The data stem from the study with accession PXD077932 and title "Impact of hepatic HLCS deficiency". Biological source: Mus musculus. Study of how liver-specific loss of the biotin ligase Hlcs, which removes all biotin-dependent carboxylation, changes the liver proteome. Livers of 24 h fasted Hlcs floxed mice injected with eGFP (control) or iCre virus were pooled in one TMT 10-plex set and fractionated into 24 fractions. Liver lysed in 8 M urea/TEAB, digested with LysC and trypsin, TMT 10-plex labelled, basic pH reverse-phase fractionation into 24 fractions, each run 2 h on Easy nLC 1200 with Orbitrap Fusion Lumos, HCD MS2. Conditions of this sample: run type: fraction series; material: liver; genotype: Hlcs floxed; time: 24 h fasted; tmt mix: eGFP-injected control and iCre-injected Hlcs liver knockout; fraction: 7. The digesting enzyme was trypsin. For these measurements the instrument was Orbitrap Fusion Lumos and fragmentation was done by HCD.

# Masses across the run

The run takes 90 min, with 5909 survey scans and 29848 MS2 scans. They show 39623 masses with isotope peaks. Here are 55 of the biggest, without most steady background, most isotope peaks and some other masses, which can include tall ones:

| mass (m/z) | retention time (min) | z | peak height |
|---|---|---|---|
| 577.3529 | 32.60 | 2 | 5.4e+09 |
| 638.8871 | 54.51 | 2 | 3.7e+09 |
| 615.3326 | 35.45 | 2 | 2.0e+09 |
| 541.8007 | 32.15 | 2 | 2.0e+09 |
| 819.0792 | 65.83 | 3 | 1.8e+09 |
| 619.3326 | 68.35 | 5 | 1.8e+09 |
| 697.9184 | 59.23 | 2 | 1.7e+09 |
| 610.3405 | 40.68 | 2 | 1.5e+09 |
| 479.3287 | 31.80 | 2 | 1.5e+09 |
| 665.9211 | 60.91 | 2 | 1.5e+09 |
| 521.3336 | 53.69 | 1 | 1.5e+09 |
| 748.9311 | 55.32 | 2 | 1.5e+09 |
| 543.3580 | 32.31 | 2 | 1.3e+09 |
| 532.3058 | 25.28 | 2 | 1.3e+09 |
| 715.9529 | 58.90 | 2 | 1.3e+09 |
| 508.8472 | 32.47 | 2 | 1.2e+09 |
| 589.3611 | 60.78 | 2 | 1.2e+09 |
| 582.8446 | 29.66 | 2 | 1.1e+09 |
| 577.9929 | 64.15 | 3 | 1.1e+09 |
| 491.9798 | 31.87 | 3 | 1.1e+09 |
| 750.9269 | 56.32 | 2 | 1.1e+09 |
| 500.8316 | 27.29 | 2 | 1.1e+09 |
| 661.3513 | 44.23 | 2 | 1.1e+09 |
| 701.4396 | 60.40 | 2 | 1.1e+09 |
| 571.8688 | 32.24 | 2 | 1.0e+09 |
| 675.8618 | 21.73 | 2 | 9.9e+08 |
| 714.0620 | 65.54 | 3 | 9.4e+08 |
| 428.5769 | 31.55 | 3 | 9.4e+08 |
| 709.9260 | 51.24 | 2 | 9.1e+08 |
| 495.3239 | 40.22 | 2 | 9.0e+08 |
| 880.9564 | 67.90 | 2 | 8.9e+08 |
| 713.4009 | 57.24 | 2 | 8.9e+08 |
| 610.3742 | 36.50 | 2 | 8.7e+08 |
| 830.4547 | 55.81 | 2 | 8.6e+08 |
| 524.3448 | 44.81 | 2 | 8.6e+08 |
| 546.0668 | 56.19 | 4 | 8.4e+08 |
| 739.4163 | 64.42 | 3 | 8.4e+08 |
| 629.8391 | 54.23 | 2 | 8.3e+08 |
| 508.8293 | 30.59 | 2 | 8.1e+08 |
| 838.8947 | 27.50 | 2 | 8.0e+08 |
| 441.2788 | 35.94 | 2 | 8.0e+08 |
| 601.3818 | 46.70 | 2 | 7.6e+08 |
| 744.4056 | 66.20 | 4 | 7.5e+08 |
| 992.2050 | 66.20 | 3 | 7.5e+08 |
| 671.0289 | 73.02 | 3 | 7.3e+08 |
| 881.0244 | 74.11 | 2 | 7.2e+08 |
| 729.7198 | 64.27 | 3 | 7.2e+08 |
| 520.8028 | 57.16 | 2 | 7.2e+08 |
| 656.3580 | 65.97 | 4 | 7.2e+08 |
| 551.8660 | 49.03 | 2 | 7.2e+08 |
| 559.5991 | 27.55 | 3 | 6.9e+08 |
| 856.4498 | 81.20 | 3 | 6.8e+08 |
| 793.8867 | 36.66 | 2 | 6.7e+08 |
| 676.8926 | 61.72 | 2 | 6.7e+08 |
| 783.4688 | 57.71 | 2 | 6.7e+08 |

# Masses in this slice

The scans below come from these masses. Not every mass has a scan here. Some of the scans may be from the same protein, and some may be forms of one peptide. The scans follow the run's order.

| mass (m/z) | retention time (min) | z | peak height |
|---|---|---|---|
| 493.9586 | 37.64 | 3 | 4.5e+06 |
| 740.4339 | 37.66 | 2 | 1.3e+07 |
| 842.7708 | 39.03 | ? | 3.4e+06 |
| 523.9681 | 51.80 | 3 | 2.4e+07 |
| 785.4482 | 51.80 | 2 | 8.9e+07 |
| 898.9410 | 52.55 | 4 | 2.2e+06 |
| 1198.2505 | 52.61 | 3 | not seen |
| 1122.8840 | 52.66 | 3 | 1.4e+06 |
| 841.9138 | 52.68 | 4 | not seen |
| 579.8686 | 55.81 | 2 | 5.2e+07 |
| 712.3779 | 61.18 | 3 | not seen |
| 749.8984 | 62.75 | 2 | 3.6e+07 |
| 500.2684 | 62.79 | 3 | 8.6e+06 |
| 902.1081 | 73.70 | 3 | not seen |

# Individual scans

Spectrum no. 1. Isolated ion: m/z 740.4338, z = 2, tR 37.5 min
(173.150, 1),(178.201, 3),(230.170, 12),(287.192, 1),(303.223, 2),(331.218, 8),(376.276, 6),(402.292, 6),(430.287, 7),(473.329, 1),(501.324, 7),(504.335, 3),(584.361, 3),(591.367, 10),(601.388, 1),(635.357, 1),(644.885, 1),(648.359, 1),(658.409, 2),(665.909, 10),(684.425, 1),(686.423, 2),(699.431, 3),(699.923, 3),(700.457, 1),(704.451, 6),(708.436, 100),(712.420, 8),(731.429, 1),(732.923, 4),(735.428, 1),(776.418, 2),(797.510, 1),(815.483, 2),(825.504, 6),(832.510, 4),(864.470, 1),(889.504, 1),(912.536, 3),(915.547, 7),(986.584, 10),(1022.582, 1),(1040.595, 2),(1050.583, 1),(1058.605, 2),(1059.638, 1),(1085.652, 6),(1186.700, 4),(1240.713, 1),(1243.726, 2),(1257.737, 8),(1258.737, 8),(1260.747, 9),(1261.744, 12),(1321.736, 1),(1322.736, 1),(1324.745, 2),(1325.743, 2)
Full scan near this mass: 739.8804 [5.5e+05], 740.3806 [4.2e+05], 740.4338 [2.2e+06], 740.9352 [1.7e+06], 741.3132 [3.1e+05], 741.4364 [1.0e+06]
Peak labels: y1 +K(tmt) (376.276), y2 +Q (504.335), y3 +S (591.367), y4 +I (704.451), y5 +Q (832.510), y7 +AM(ox) (1050.583), b1 +(tmt)-T (331.218), b2 +V (430.287), b3 +A (501.324), b4 +M(ox) (648.359), b5 +Q (776.418), b6 +I (889.504), y5-17 (815.483), y6-64 (915.547), y7-64 (986.584), y8-64 (1085.652), b4-64 (584.361), b5-64 (712.420), b6-64 (825.504), b7-64 (912.536), b8-64 (1040.595), a1 (303.223), a2 (402.292), a3 (473.329), parent-64^2 (708.436), parent-18^2 (731.429), whole tag (230.170)
Possible sequences: {"(tmt)-TVAM(ox)QISQK(tmt)": "firm"}

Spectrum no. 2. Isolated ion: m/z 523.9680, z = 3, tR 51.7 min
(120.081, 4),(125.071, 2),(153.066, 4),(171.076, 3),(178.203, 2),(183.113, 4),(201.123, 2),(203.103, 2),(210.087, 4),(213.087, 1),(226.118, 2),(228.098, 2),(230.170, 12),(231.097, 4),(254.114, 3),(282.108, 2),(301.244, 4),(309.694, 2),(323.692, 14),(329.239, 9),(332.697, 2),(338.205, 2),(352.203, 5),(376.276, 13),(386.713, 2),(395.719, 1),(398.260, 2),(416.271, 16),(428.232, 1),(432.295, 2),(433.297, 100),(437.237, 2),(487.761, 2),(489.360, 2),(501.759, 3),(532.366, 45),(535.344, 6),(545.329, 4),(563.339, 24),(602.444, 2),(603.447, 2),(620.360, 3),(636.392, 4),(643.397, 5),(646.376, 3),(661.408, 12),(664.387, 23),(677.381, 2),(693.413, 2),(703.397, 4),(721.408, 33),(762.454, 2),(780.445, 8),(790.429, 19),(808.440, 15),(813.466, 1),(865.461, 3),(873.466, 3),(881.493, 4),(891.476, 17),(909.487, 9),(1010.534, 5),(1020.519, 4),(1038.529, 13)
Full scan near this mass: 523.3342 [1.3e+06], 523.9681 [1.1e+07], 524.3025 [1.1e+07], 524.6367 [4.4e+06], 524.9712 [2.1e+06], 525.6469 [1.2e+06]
Peak labels: y1 +K(tmt) (376.276), y2 +G (433.297), y3 +V (532.366), y4 +E (661.408), y5 +T (762.454), b1 +(tmt)-V (329.239), b2 +S (416.271), b3 +F (563.339), b4 +T (664.387), b5 +G (721.408), b6 +S (808.440), b7 +T (909.487), b8 +E (1038.529), y4-18 (643.397), b2-18 (398.260), b3-18 (545.329), b4-18 (646.376), b5-18 (703.397), b6-18 (790.429), b7-18 (891.476), b8-18 (1020.519), a1 (301.244), a3 (535.344), a4 (636.392), a5 (693.413), a6 (780.445), a7 (881.493), a8 (1010.534), internal TE-28 (203.103), internal TE-18 (213.087), internal TE (231.097), Imm-F (120.081), whole tag (230.170)
Possible sequences: {"(tmt)-VSFTGSTEVGK(tmt)": "firm"}

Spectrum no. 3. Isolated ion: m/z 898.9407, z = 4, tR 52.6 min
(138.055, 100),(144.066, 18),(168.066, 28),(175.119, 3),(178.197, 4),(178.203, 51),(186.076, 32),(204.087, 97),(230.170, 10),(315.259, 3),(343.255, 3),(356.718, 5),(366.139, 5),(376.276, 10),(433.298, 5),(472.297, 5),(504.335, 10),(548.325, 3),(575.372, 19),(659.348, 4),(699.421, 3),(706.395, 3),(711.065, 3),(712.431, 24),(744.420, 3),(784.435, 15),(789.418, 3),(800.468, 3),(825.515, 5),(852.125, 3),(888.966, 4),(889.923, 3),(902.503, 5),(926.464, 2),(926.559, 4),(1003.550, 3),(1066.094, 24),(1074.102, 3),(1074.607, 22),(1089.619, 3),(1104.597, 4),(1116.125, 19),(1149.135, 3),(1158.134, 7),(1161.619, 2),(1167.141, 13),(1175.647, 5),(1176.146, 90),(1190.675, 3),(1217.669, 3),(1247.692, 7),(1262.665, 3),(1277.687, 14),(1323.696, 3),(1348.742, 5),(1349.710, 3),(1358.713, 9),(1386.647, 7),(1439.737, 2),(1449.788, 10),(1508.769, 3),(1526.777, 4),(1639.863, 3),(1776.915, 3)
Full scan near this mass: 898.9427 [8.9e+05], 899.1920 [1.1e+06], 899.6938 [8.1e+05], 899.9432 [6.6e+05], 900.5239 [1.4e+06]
Peak labels: y1 +K(tmt) (376.276), y2 +Q (504.335), y3 +A (575.372), y4 +H (712.431), y4^2 (356.718), y5 +I (825.515), y6 +T (926.559), y7 +Y (1089.619), y8 +T (1190.675), y9 +G (1247.692), y10 +T (1348.742), y11 +T (1449.788), b1 +(tmt)-L (343.255), b2 +E (472.297), b4 +NI (699.421), b5 +T (800.468), b10 (1323.696), a1 (315.259), HexNAc fragment oxonium (138.055), HexNAc fragment oxonium (144.066), HexNAc-2H2O oxonium (168.066), HexNAc-H2O oxonium (186.076), HexNAc oxonium (204.087), HexHexNAc oxonium (366.139), Y1^3 (784.435), Y2^3 (852.125), Y0^2 (1074.607), Y1^2 (1176.146), Y2^2 (1277.687), Y3^2 (1358.713), Y4^2 (1439.737), whole tag (230.170)
Possible sequences: {"(tmt)-LENITTGTYTIHAQK(tmt) plus an N-glycan near 1445 Da; its composition is open": "good"}

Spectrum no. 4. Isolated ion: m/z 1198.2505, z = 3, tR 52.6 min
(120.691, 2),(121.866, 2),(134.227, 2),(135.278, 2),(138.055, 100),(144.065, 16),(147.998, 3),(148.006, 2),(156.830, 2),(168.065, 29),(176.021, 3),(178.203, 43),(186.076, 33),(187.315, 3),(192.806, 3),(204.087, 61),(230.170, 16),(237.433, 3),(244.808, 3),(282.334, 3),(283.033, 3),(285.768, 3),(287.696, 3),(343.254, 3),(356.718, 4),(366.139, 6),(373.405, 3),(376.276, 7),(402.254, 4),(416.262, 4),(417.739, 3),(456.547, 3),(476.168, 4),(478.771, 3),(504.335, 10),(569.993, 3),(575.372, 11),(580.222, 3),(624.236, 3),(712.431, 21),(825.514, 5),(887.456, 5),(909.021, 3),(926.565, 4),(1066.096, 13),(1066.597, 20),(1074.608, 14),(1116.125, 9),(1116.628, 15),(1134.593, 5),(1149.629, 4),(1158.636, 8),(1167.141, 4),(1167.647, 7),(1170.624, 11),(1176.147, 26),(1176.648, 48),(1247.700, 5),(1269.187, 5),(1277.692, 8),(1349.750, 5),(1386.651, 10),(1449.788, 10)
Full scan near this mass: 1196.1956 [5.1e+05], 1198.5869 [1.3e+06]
Peak labels: y1 +K(tmt) (376.276), y2 +Q (504.335), y3 +A (575.372), y4 +H (712.431), y4^2 (356.718), y5 +I (825.514), y6 +T (926.565), y9 +GTY (1247.700), y11 +TT (1449.788), b1 +(tmt)-L (343.254), HexNAc fragment oxonium (138.055), HexNAc fragment oxonium (144.065), HexNAc-2H2O oxonium (168.065), HexNAc-H2O oxonium (186.076), HexNAc oxonium (204.087), HexHexNAc oxonium (366.139), Y0^2 (1074.608), Y1^2 (1176.147), Y2^2 (1277.692), whole tag (230.170), Y1^2 M+1 (1176.648)
Possible sequences: {"(tmt)-LENITTGTYTIHAQK(tmt) plus an N-glycan near 1445 Da; its composition is open": "good"}

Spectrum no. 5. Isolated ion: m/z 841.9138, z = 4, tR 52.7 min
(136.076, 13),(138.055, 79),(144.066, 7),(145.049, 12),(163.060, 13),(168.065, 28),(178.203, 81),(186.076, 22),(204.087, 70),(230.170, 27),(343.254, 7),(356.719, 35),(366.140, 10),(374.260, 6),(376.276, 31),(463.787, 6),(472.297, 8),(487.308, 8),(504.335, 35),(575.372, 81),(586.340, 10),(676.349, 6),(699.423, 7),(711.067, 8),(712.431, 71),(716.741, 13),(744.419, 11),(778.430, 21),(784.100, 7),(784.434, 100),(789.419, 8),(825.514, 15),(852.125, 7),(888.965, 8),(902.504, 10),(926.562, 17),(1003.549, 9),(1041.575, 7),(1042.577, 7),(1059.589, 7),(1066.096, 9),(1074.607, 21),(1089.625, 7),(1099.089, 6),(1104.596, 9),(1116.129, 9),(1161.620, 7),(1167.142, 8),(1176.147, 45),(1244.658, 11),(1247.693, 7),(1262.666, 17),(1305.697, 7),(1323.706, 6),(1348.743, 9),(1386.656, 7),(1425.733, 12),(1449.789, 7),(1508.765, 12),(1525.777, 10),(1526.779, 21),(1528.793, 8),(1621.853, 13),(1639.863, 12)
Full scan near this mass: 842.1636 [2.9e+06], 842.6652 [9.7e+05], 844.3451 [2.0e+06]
Peak labels: y1 +K(tmt) (376.276), y2 +Q (504.335), y3 +A (575.372), y4 +H (712.431), y4^2 (356.719), y5 +I (825.514), y6 +T (926.562), y6^2 (463.787), y7 +Y (1089.625), y9 +GT (1247.693), y10 +T (1348.743), y11 +T (1449.789), b1 +(tmt)-L (343.254), b2 +E (472.297), b3 +N (586.340), b4 +I (699.423), b8 (1059.589), b10 +YT (1323.706), y2-17 (487.308), b8-18 (1041.575), b10-18 (1305.697), HexNAc fragment oxonium (138.055), HexNAc fragment oxonium (144.066), HexNAc-2H2O oxonium (168.065), HexNAc-H2O oxonium (186.076), HexNAc oxonium (204.087), HexHexNAc oxonium (366.140), Y0^3 (716.741), Y1^3 (784.434), Y2^3 (852.125), Y0^2 (1074.607), Y1^2 (1176.147), Imm-Y (136.076), whole tag (230.170), b8-18 M+1 (1042.577)
Possible sequences: {"(tmt)-LEN(HexNAc2Hex5)ITTGTYTIHAQK(tmt)": "good"}

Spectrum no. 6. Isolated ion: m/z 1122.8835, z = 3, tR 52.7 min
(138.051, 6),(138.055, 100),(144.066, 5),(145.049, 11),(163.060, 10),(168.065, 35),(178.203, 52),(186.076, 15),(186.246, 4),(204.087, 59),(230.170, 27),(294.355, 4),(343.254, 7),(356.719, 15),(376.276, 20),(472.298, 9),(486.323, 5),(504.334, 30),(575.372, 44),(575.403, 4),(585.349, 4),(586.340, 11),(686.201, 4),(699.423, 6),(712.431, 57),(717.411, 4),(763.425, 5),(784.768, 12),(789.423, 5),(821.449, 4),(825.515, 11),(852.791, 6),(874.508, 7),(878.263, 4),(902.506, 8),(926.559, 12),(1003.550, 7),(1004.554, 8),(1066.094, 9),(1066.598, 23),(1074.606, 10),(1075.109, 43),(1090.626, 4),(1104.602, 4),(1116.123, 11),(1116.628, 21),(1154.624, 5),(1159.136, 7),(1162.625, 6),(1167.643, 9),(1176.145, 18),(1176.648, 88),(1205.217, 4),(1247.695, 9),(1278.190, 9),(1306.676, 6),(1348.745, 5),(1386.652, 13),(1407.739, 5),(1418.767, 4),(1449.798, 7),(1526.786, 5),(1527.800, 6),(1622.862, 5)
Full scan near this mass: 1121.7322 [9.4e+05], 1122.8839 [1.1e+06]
Peak labels: y1 +K(tmt) (376.276), y2 +Q (504.334), y3 +A (575.372), y4 +H (712.431), y4^2 (356.719), y5 +I (825.515), y6 +T (926.559), y9 +GTY (1247.695), y10 +T (1348.745), y11 +T (1449.798), b1 +(tmt)-L (343.254), b2 +E (472.298), b3 +N (586.340), b4 +I (699.423), y2-18 (486.323), b10-17 (1306.676), b11-18 (1418.767), HexNAc fragment oxonium (138.055), HexNAc fragment oxonium (144.066), HexNAc-2H2O oxonium (168.065), HexNAc-H2O oxonium (186.076), HexNAc oxonium (204.087), Y0^2 (1074.606), Y1^2 (1176.145), whole tag (230.170), Y0^2 M+1 (1075.109), Y1^2 M+1 (1176.648)
Possible sequences: {"(tmt)-LEN(HexNAc2Hex5)ITTGTYTIHAQK(tmt) at M+2": "good"}

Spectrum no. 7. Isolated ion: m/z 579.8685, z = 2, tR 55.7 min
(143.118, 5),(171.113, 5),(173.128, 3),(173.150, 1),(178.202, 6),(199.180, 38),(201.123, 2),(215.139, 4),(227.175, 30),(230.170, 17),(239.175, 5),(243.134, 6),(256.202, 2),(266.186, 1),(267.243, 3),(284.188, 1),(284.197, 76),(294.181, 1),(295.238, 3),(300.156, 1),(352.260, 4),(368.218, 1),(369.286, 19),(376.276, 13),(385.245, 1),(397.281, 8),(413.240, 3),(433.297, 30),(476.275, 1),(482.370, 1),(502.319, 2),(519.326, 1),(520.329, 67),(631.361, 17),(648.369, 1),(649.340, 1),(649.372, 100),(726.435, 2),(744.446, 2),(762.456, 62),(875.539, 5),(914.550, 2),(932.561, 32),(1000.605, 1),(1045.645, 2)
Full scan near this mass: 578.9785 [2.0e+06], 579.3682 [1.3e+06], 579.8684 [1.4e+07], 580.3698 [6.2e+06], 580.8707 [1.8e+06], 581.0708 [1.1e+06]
Peak labels: y1 +K(tmt) (376.276), y2 +G (433.297), y3 +S (520.329), y4 +E (649.372), y5 +I (762.456), y6 +L (875.539), y7 +G (932.561), y8 +L (1045.645), b2 +IL (227.175), b3 +G (284.197), b4 +L (397.281), b7 +IES (726.435), y3-18 (502.319), y4-18 (631.361), y5-18 (744.446), y7-18 (914.550), b3-18 (266.186), a2 (199.180), a3 (256.202), a4 (369.286), internal LG-28 (143.118), internal LG (171.113), internal IE-28 (215.139), internal IE (243.134), internal GLIE (413.240), whole tag (230.170)
Possible sequences: {"ILGLIESGK(tmt)": "firm"}

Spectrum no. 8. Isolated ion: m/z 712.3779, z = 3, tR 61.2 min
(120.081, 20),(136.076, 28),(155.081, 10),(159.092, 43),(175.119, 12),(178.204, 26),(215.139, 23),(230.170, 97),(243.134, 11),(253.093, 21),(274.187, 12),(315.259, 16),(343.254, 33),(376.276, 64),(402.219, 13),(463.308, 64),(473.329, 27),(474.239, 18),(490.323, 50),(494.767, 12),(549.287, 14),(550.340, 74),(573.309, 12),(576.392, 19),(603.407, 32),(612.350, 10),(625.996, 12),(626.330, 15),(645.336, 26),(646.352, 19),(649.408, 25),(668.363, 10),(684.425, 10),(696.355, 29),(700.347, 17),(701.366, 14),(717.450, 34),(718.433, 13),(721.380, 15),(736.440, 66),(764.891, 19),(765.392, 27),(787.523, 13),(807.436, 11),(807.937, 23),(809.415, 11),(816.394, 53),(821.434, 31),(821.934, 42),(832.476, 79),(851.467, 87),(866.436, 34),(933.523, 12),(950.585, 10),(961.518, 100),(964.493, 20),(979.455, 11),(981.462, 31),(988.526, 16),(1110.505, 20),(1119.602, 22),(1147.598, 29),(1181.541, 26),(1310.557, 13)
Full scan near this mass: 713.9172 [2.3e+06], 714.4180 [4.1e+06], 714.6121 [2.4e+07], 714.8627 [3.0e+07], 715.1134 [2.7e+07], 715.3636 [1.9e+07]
Peak labels: y1 +K(tmt) (376.276), y2 +S (463.308), y3 +S (550.340), y4 +V (649.408), y5 +S (736.440), y6 +D (851.467), y7 +H (988.526), y7^2 (494.767), b1 +(tmt)-I (343.254), b2 +F (490.323), b3 +I (603.407), b4 +N (717.450), b5 +N(deam) (832.476), b6 +E (961.518), b7 +W (1147.598), b9^2 +HD (700.347), y5-18 (718.433), a1 (315.259), a6 (933.523), a7 (1119.602), internal HD (253.093), Imm-F (120.081), Imm-W (159.092), whole tag (230.170)
Possible sequences: {"(tmt)-IFINN(deam)EWHDSVSSK(tmt)": "fair", "(tmt)-IFIN(deam)NEWHDSVSSK(tmt)": "speculative"}
The peaks do not settle the modification site.

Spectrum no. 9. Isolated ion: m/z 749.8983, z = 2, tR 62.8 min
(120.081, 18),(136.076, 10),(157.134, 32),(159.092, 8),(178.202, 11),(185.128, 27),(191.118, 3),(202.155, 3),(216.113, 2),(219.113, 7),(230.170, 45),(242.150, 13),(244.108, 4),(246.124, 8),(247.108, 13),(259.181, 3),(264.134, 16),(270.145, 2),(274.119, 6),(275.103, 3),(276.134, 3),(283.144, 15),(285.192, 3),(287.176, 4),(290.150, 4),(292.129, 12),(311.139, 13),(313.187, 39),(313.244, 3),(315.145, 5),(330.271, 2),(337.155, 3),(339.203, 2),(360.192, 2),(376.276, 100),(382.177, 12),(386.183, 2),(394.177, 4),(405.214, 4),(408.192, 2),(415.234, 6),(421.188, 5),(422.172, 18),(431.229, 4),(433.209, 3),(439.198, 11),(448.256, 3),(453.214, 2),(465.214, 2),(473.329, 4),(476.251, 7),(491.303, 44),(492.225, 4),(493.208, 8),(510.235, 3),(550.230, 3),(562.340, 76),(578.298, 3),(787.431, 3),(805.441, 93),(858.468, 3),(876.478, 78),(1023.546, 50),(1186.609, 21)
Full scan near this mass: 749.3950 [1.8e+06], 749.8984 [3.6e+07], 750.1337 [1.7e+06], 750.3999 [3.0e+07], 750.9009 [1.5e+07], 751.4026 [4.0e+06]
Peak labels: y1 +K(tmt) (376.276), y2 +D (491.303), y3 +A (562.340), y5 +GW (805.441), y6 +A (876.478), y7 +F (1023.546), y8 +Y (1186.609), b2 +AL (185.128), b3 +Q (313.187), b4 +Y (476.251), y5-18 (787.431), y6-18 (858.468), a2 (157.134), a3 (285.192), a4 (448.256), internal FA-28 (191.118), internal GW-28 (216.113), internal FA (219.113), internal LQ (242.150), internal GW (244.108), internal QY-28 (264.134), internal FAG (276.134), internal YF-28 (283.144), internal QY (292.129), internal YF (311.139), internal AGW (315.145), internal YFA (382.177), internal AGWA (386.183), internal LQY (405.214), internal QYF (439.198), internal QYFA (510.235), Imm-F (120.081), Imm-Y (136.076), Imm-W (159.092), whole tag (230.170)
Possible sequences: {"ALQYFAGWADK(tmt)": "firm"}

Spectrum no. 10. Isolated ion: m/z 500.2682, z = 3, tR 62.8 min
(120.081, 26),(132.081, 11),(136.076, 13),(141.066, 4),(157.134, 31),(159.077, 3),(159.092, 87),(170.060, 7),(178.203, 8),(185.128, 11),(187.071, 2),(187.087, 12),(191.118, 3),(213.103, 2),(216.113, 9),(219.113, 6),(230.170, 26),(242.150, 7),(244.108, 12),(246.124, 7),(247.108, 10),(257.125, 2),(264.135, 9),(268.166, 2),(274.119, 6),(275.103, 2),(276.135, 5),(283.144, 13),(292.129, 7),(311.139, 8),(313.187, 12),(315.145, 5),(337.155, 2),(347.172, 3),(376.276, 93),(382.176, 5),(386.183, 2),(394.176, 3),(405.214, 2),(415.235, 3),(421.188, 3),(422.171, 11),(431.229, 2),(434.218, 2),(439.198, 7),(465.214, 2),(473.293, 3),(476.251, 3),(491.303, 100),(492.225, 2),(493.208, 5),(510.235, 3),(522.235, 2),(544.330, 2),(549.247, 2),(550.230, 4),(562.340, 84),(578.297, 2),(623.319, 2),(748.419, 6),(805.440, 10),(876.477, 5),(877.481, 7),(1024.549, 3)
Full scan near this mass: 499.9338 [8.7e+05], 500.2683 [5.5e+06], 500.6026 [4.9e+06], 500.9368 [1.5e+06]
Same neutral mass as scan 9, in a different charge state and at about the same time. Recurring here: scan 9's b2, b3, b4, y1, y2, y3, y5 and y6.
Peak labels: y1 +K(tmt) (376.276), y2 +D (491.303), y3 +A (562.340), y4 +W (748.419), y5 +G (805.440), y6 +A (876.477), b2 +AL (185.128), b3 +Q (313.187), b4 +Y (476.251), b5 +F (623.319), y2-18 (473.293), y3-18 (544.330), a2 (157.134), internal AD-28 (159.077), internal AD (187.071), internal FA-28 (191.118), internal GW-28 (216.113), internal FA (219.113), internal LQ (242.150), internal GW (244.108), internal QY-28 (264.135), internal FAG (276.135), internal YF-28 (283.144), internal QY (292.129), internal YF (311.139), internal AGW (315.145), internal YFA (382.176), internal AGWA (386.183), internal LQY (405.214), internal QYF (439.198), internal QYFA (510.235), Imm-F (120.081), Imm-Y (136.076), Imm-W (159.092), whole tag (230.170)
Possible sequences: {"ALQYFAGWADK(tmt)": "firm"}

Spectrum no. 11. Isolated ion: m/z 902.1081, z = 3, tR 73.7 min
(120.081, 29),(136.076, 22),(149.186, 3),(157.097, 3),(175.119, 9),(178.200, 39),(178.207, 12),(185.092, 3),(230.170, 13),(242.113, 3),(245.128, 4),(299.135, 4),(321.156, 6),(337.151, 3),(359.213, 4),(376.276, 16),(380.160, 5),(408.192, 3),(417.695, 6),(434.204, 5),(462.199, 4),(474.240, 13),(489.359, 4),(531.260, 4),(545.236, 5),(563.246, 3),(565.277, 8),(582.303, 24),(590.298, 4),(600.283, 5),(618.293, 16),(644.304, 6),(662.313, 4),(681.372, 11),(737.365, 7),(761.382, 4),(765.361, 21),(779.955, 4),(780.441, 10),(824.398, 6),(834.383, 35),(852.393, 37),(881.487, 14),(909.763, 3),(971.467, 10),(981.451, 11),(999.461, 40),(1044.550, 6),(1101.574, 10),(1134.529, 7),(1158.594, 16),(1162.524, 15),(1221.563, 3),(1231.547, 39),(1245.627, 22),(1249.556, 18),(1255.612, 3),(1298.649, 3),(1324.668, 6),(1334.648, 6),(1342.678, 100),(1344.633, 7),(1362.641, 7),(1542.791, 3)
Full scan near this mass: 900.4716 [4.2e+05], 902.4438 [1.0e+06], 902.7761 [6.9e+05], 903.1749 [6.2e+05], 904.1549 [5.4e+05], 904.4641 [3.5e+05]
Peak labels: y1 +R (175.119), y4 +PFY (582.303), y5 +V (681.372), y6 +V (780.441), y7 +T (881.487), y8 +Y (1044.550), y9 +G (1101.574), y10 +G (1158.594), y11 +S (1245.627), y12 +P (1342.678), y14 +SL (1542.791), b1 +(tmt)-E (359.213), b2 +D (474.240), b3 +G (531.260), b4 +S (618.293), b5 +F (765.361), b6 +S (852.393), b7 +F (999.461), b8 +Y (1162.524), b9 +S (1249.556), b10 +L (1362.641), y2-17 (321.156), y4-17 (565.277), y12-18 (1324.668), b4-18 (600.283), b6-18 (834.383), b7-18 (981.451), b9-18 (1231.547), b10-18 (1344.633), a4 (590.298), a5 (737.365), a6 (824.398), a7 (971.467), a8 (1134.529), a9 (1221.563), a10 (1334.648), internal PS-28 (157.097), internal PS (185.092), internal PSG (242.113), internal PF (245.128), internal PSGG (299.135), internal PFY (408.192), internal PSGGY (462.199), internal FSFY (545.236), internal PSGGYT (563.246), Imm-F (120.081), Imm-Y (136.076), whole tag (230.170)
Possible sequences: {"(tmt)-EDGSFSFYSLPSGGYTVVPFYR": "firm"}

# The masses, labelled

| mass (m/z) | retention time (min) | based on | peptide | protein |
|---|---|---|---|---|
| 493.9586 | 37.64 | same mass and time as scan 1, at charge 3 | (tmt)-TVAM(ox)QISQK(tmt) | Aldh1a7 |
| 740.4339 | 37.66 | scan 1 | (tmt)-TVAM(ox)QISQK(tmt) | Aldh1a7 |
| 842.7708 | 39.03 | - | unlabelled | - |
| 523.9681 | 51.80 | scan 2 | (tmt)-VSFTGSTEVGK(tmt) | Aldh1a7 |
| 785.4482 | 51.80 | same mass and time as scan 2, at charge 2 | (tmt)-VSFTGSTEVGK(tmt) | Aldh1a7 |
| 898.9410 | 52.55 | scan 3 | (tmt)-LENITTGTYTIHAQK(tmt) carrying about 1445 Da of N-glycan of unsettled composition | Nomo1 |
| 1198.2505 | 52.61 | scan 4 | (tmt)-LENITTGTYTIHAQK(tmt) with an N-glycan of about 1445 Da, composition not settled | Nomo1 |
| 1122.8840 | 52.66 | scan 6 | (tmt)-LEN(HexNAc2Hex5)ITTGTYTIHAQK(tmt) at M+2 | Nomo1 |
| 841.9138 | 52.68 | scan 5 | (tmt)-LEN(HexNAc2Hex5)ITTGTYTIHAQK(tmt) | Nomo1 |
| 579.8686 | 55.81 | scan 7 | ILGLIESGK(tmt) | Aldh1a7 |
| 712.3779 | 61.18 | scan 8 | (tmt)-IFINN(deam)EWHDSVSSK(tmt) (site uncertain) | Aldh1a7 |
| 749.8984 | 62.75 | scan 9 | ALQYFAGWADK(tmt) | Aldh1a7 |
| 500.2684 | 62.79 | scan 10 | ALQYFAGWADK(tmt) | Aldh1a7 |
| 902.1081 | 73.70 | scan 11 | (tmt)-EDGSFSFYSLPSGGYTVVPFYR | Nomo1 |

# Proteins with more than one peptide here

- Scans 1, 2, 7, 8, 9 and 10: 5 peptides of Aldehyde dehydrogenase, cytosolic 1 (Aldh1a7, O35945). These scans cover residues 23-36, 129-139, 242-252, 354-362 and 491-499 of its 501 residues.
- Scans 3, 4, 5, 6 and 11: 2 peptides of BOS complex subunit NOMO1 (Nomo1, Q6GQT9). These scans cover residues 267-288 and 359-373 of its 1214 residues.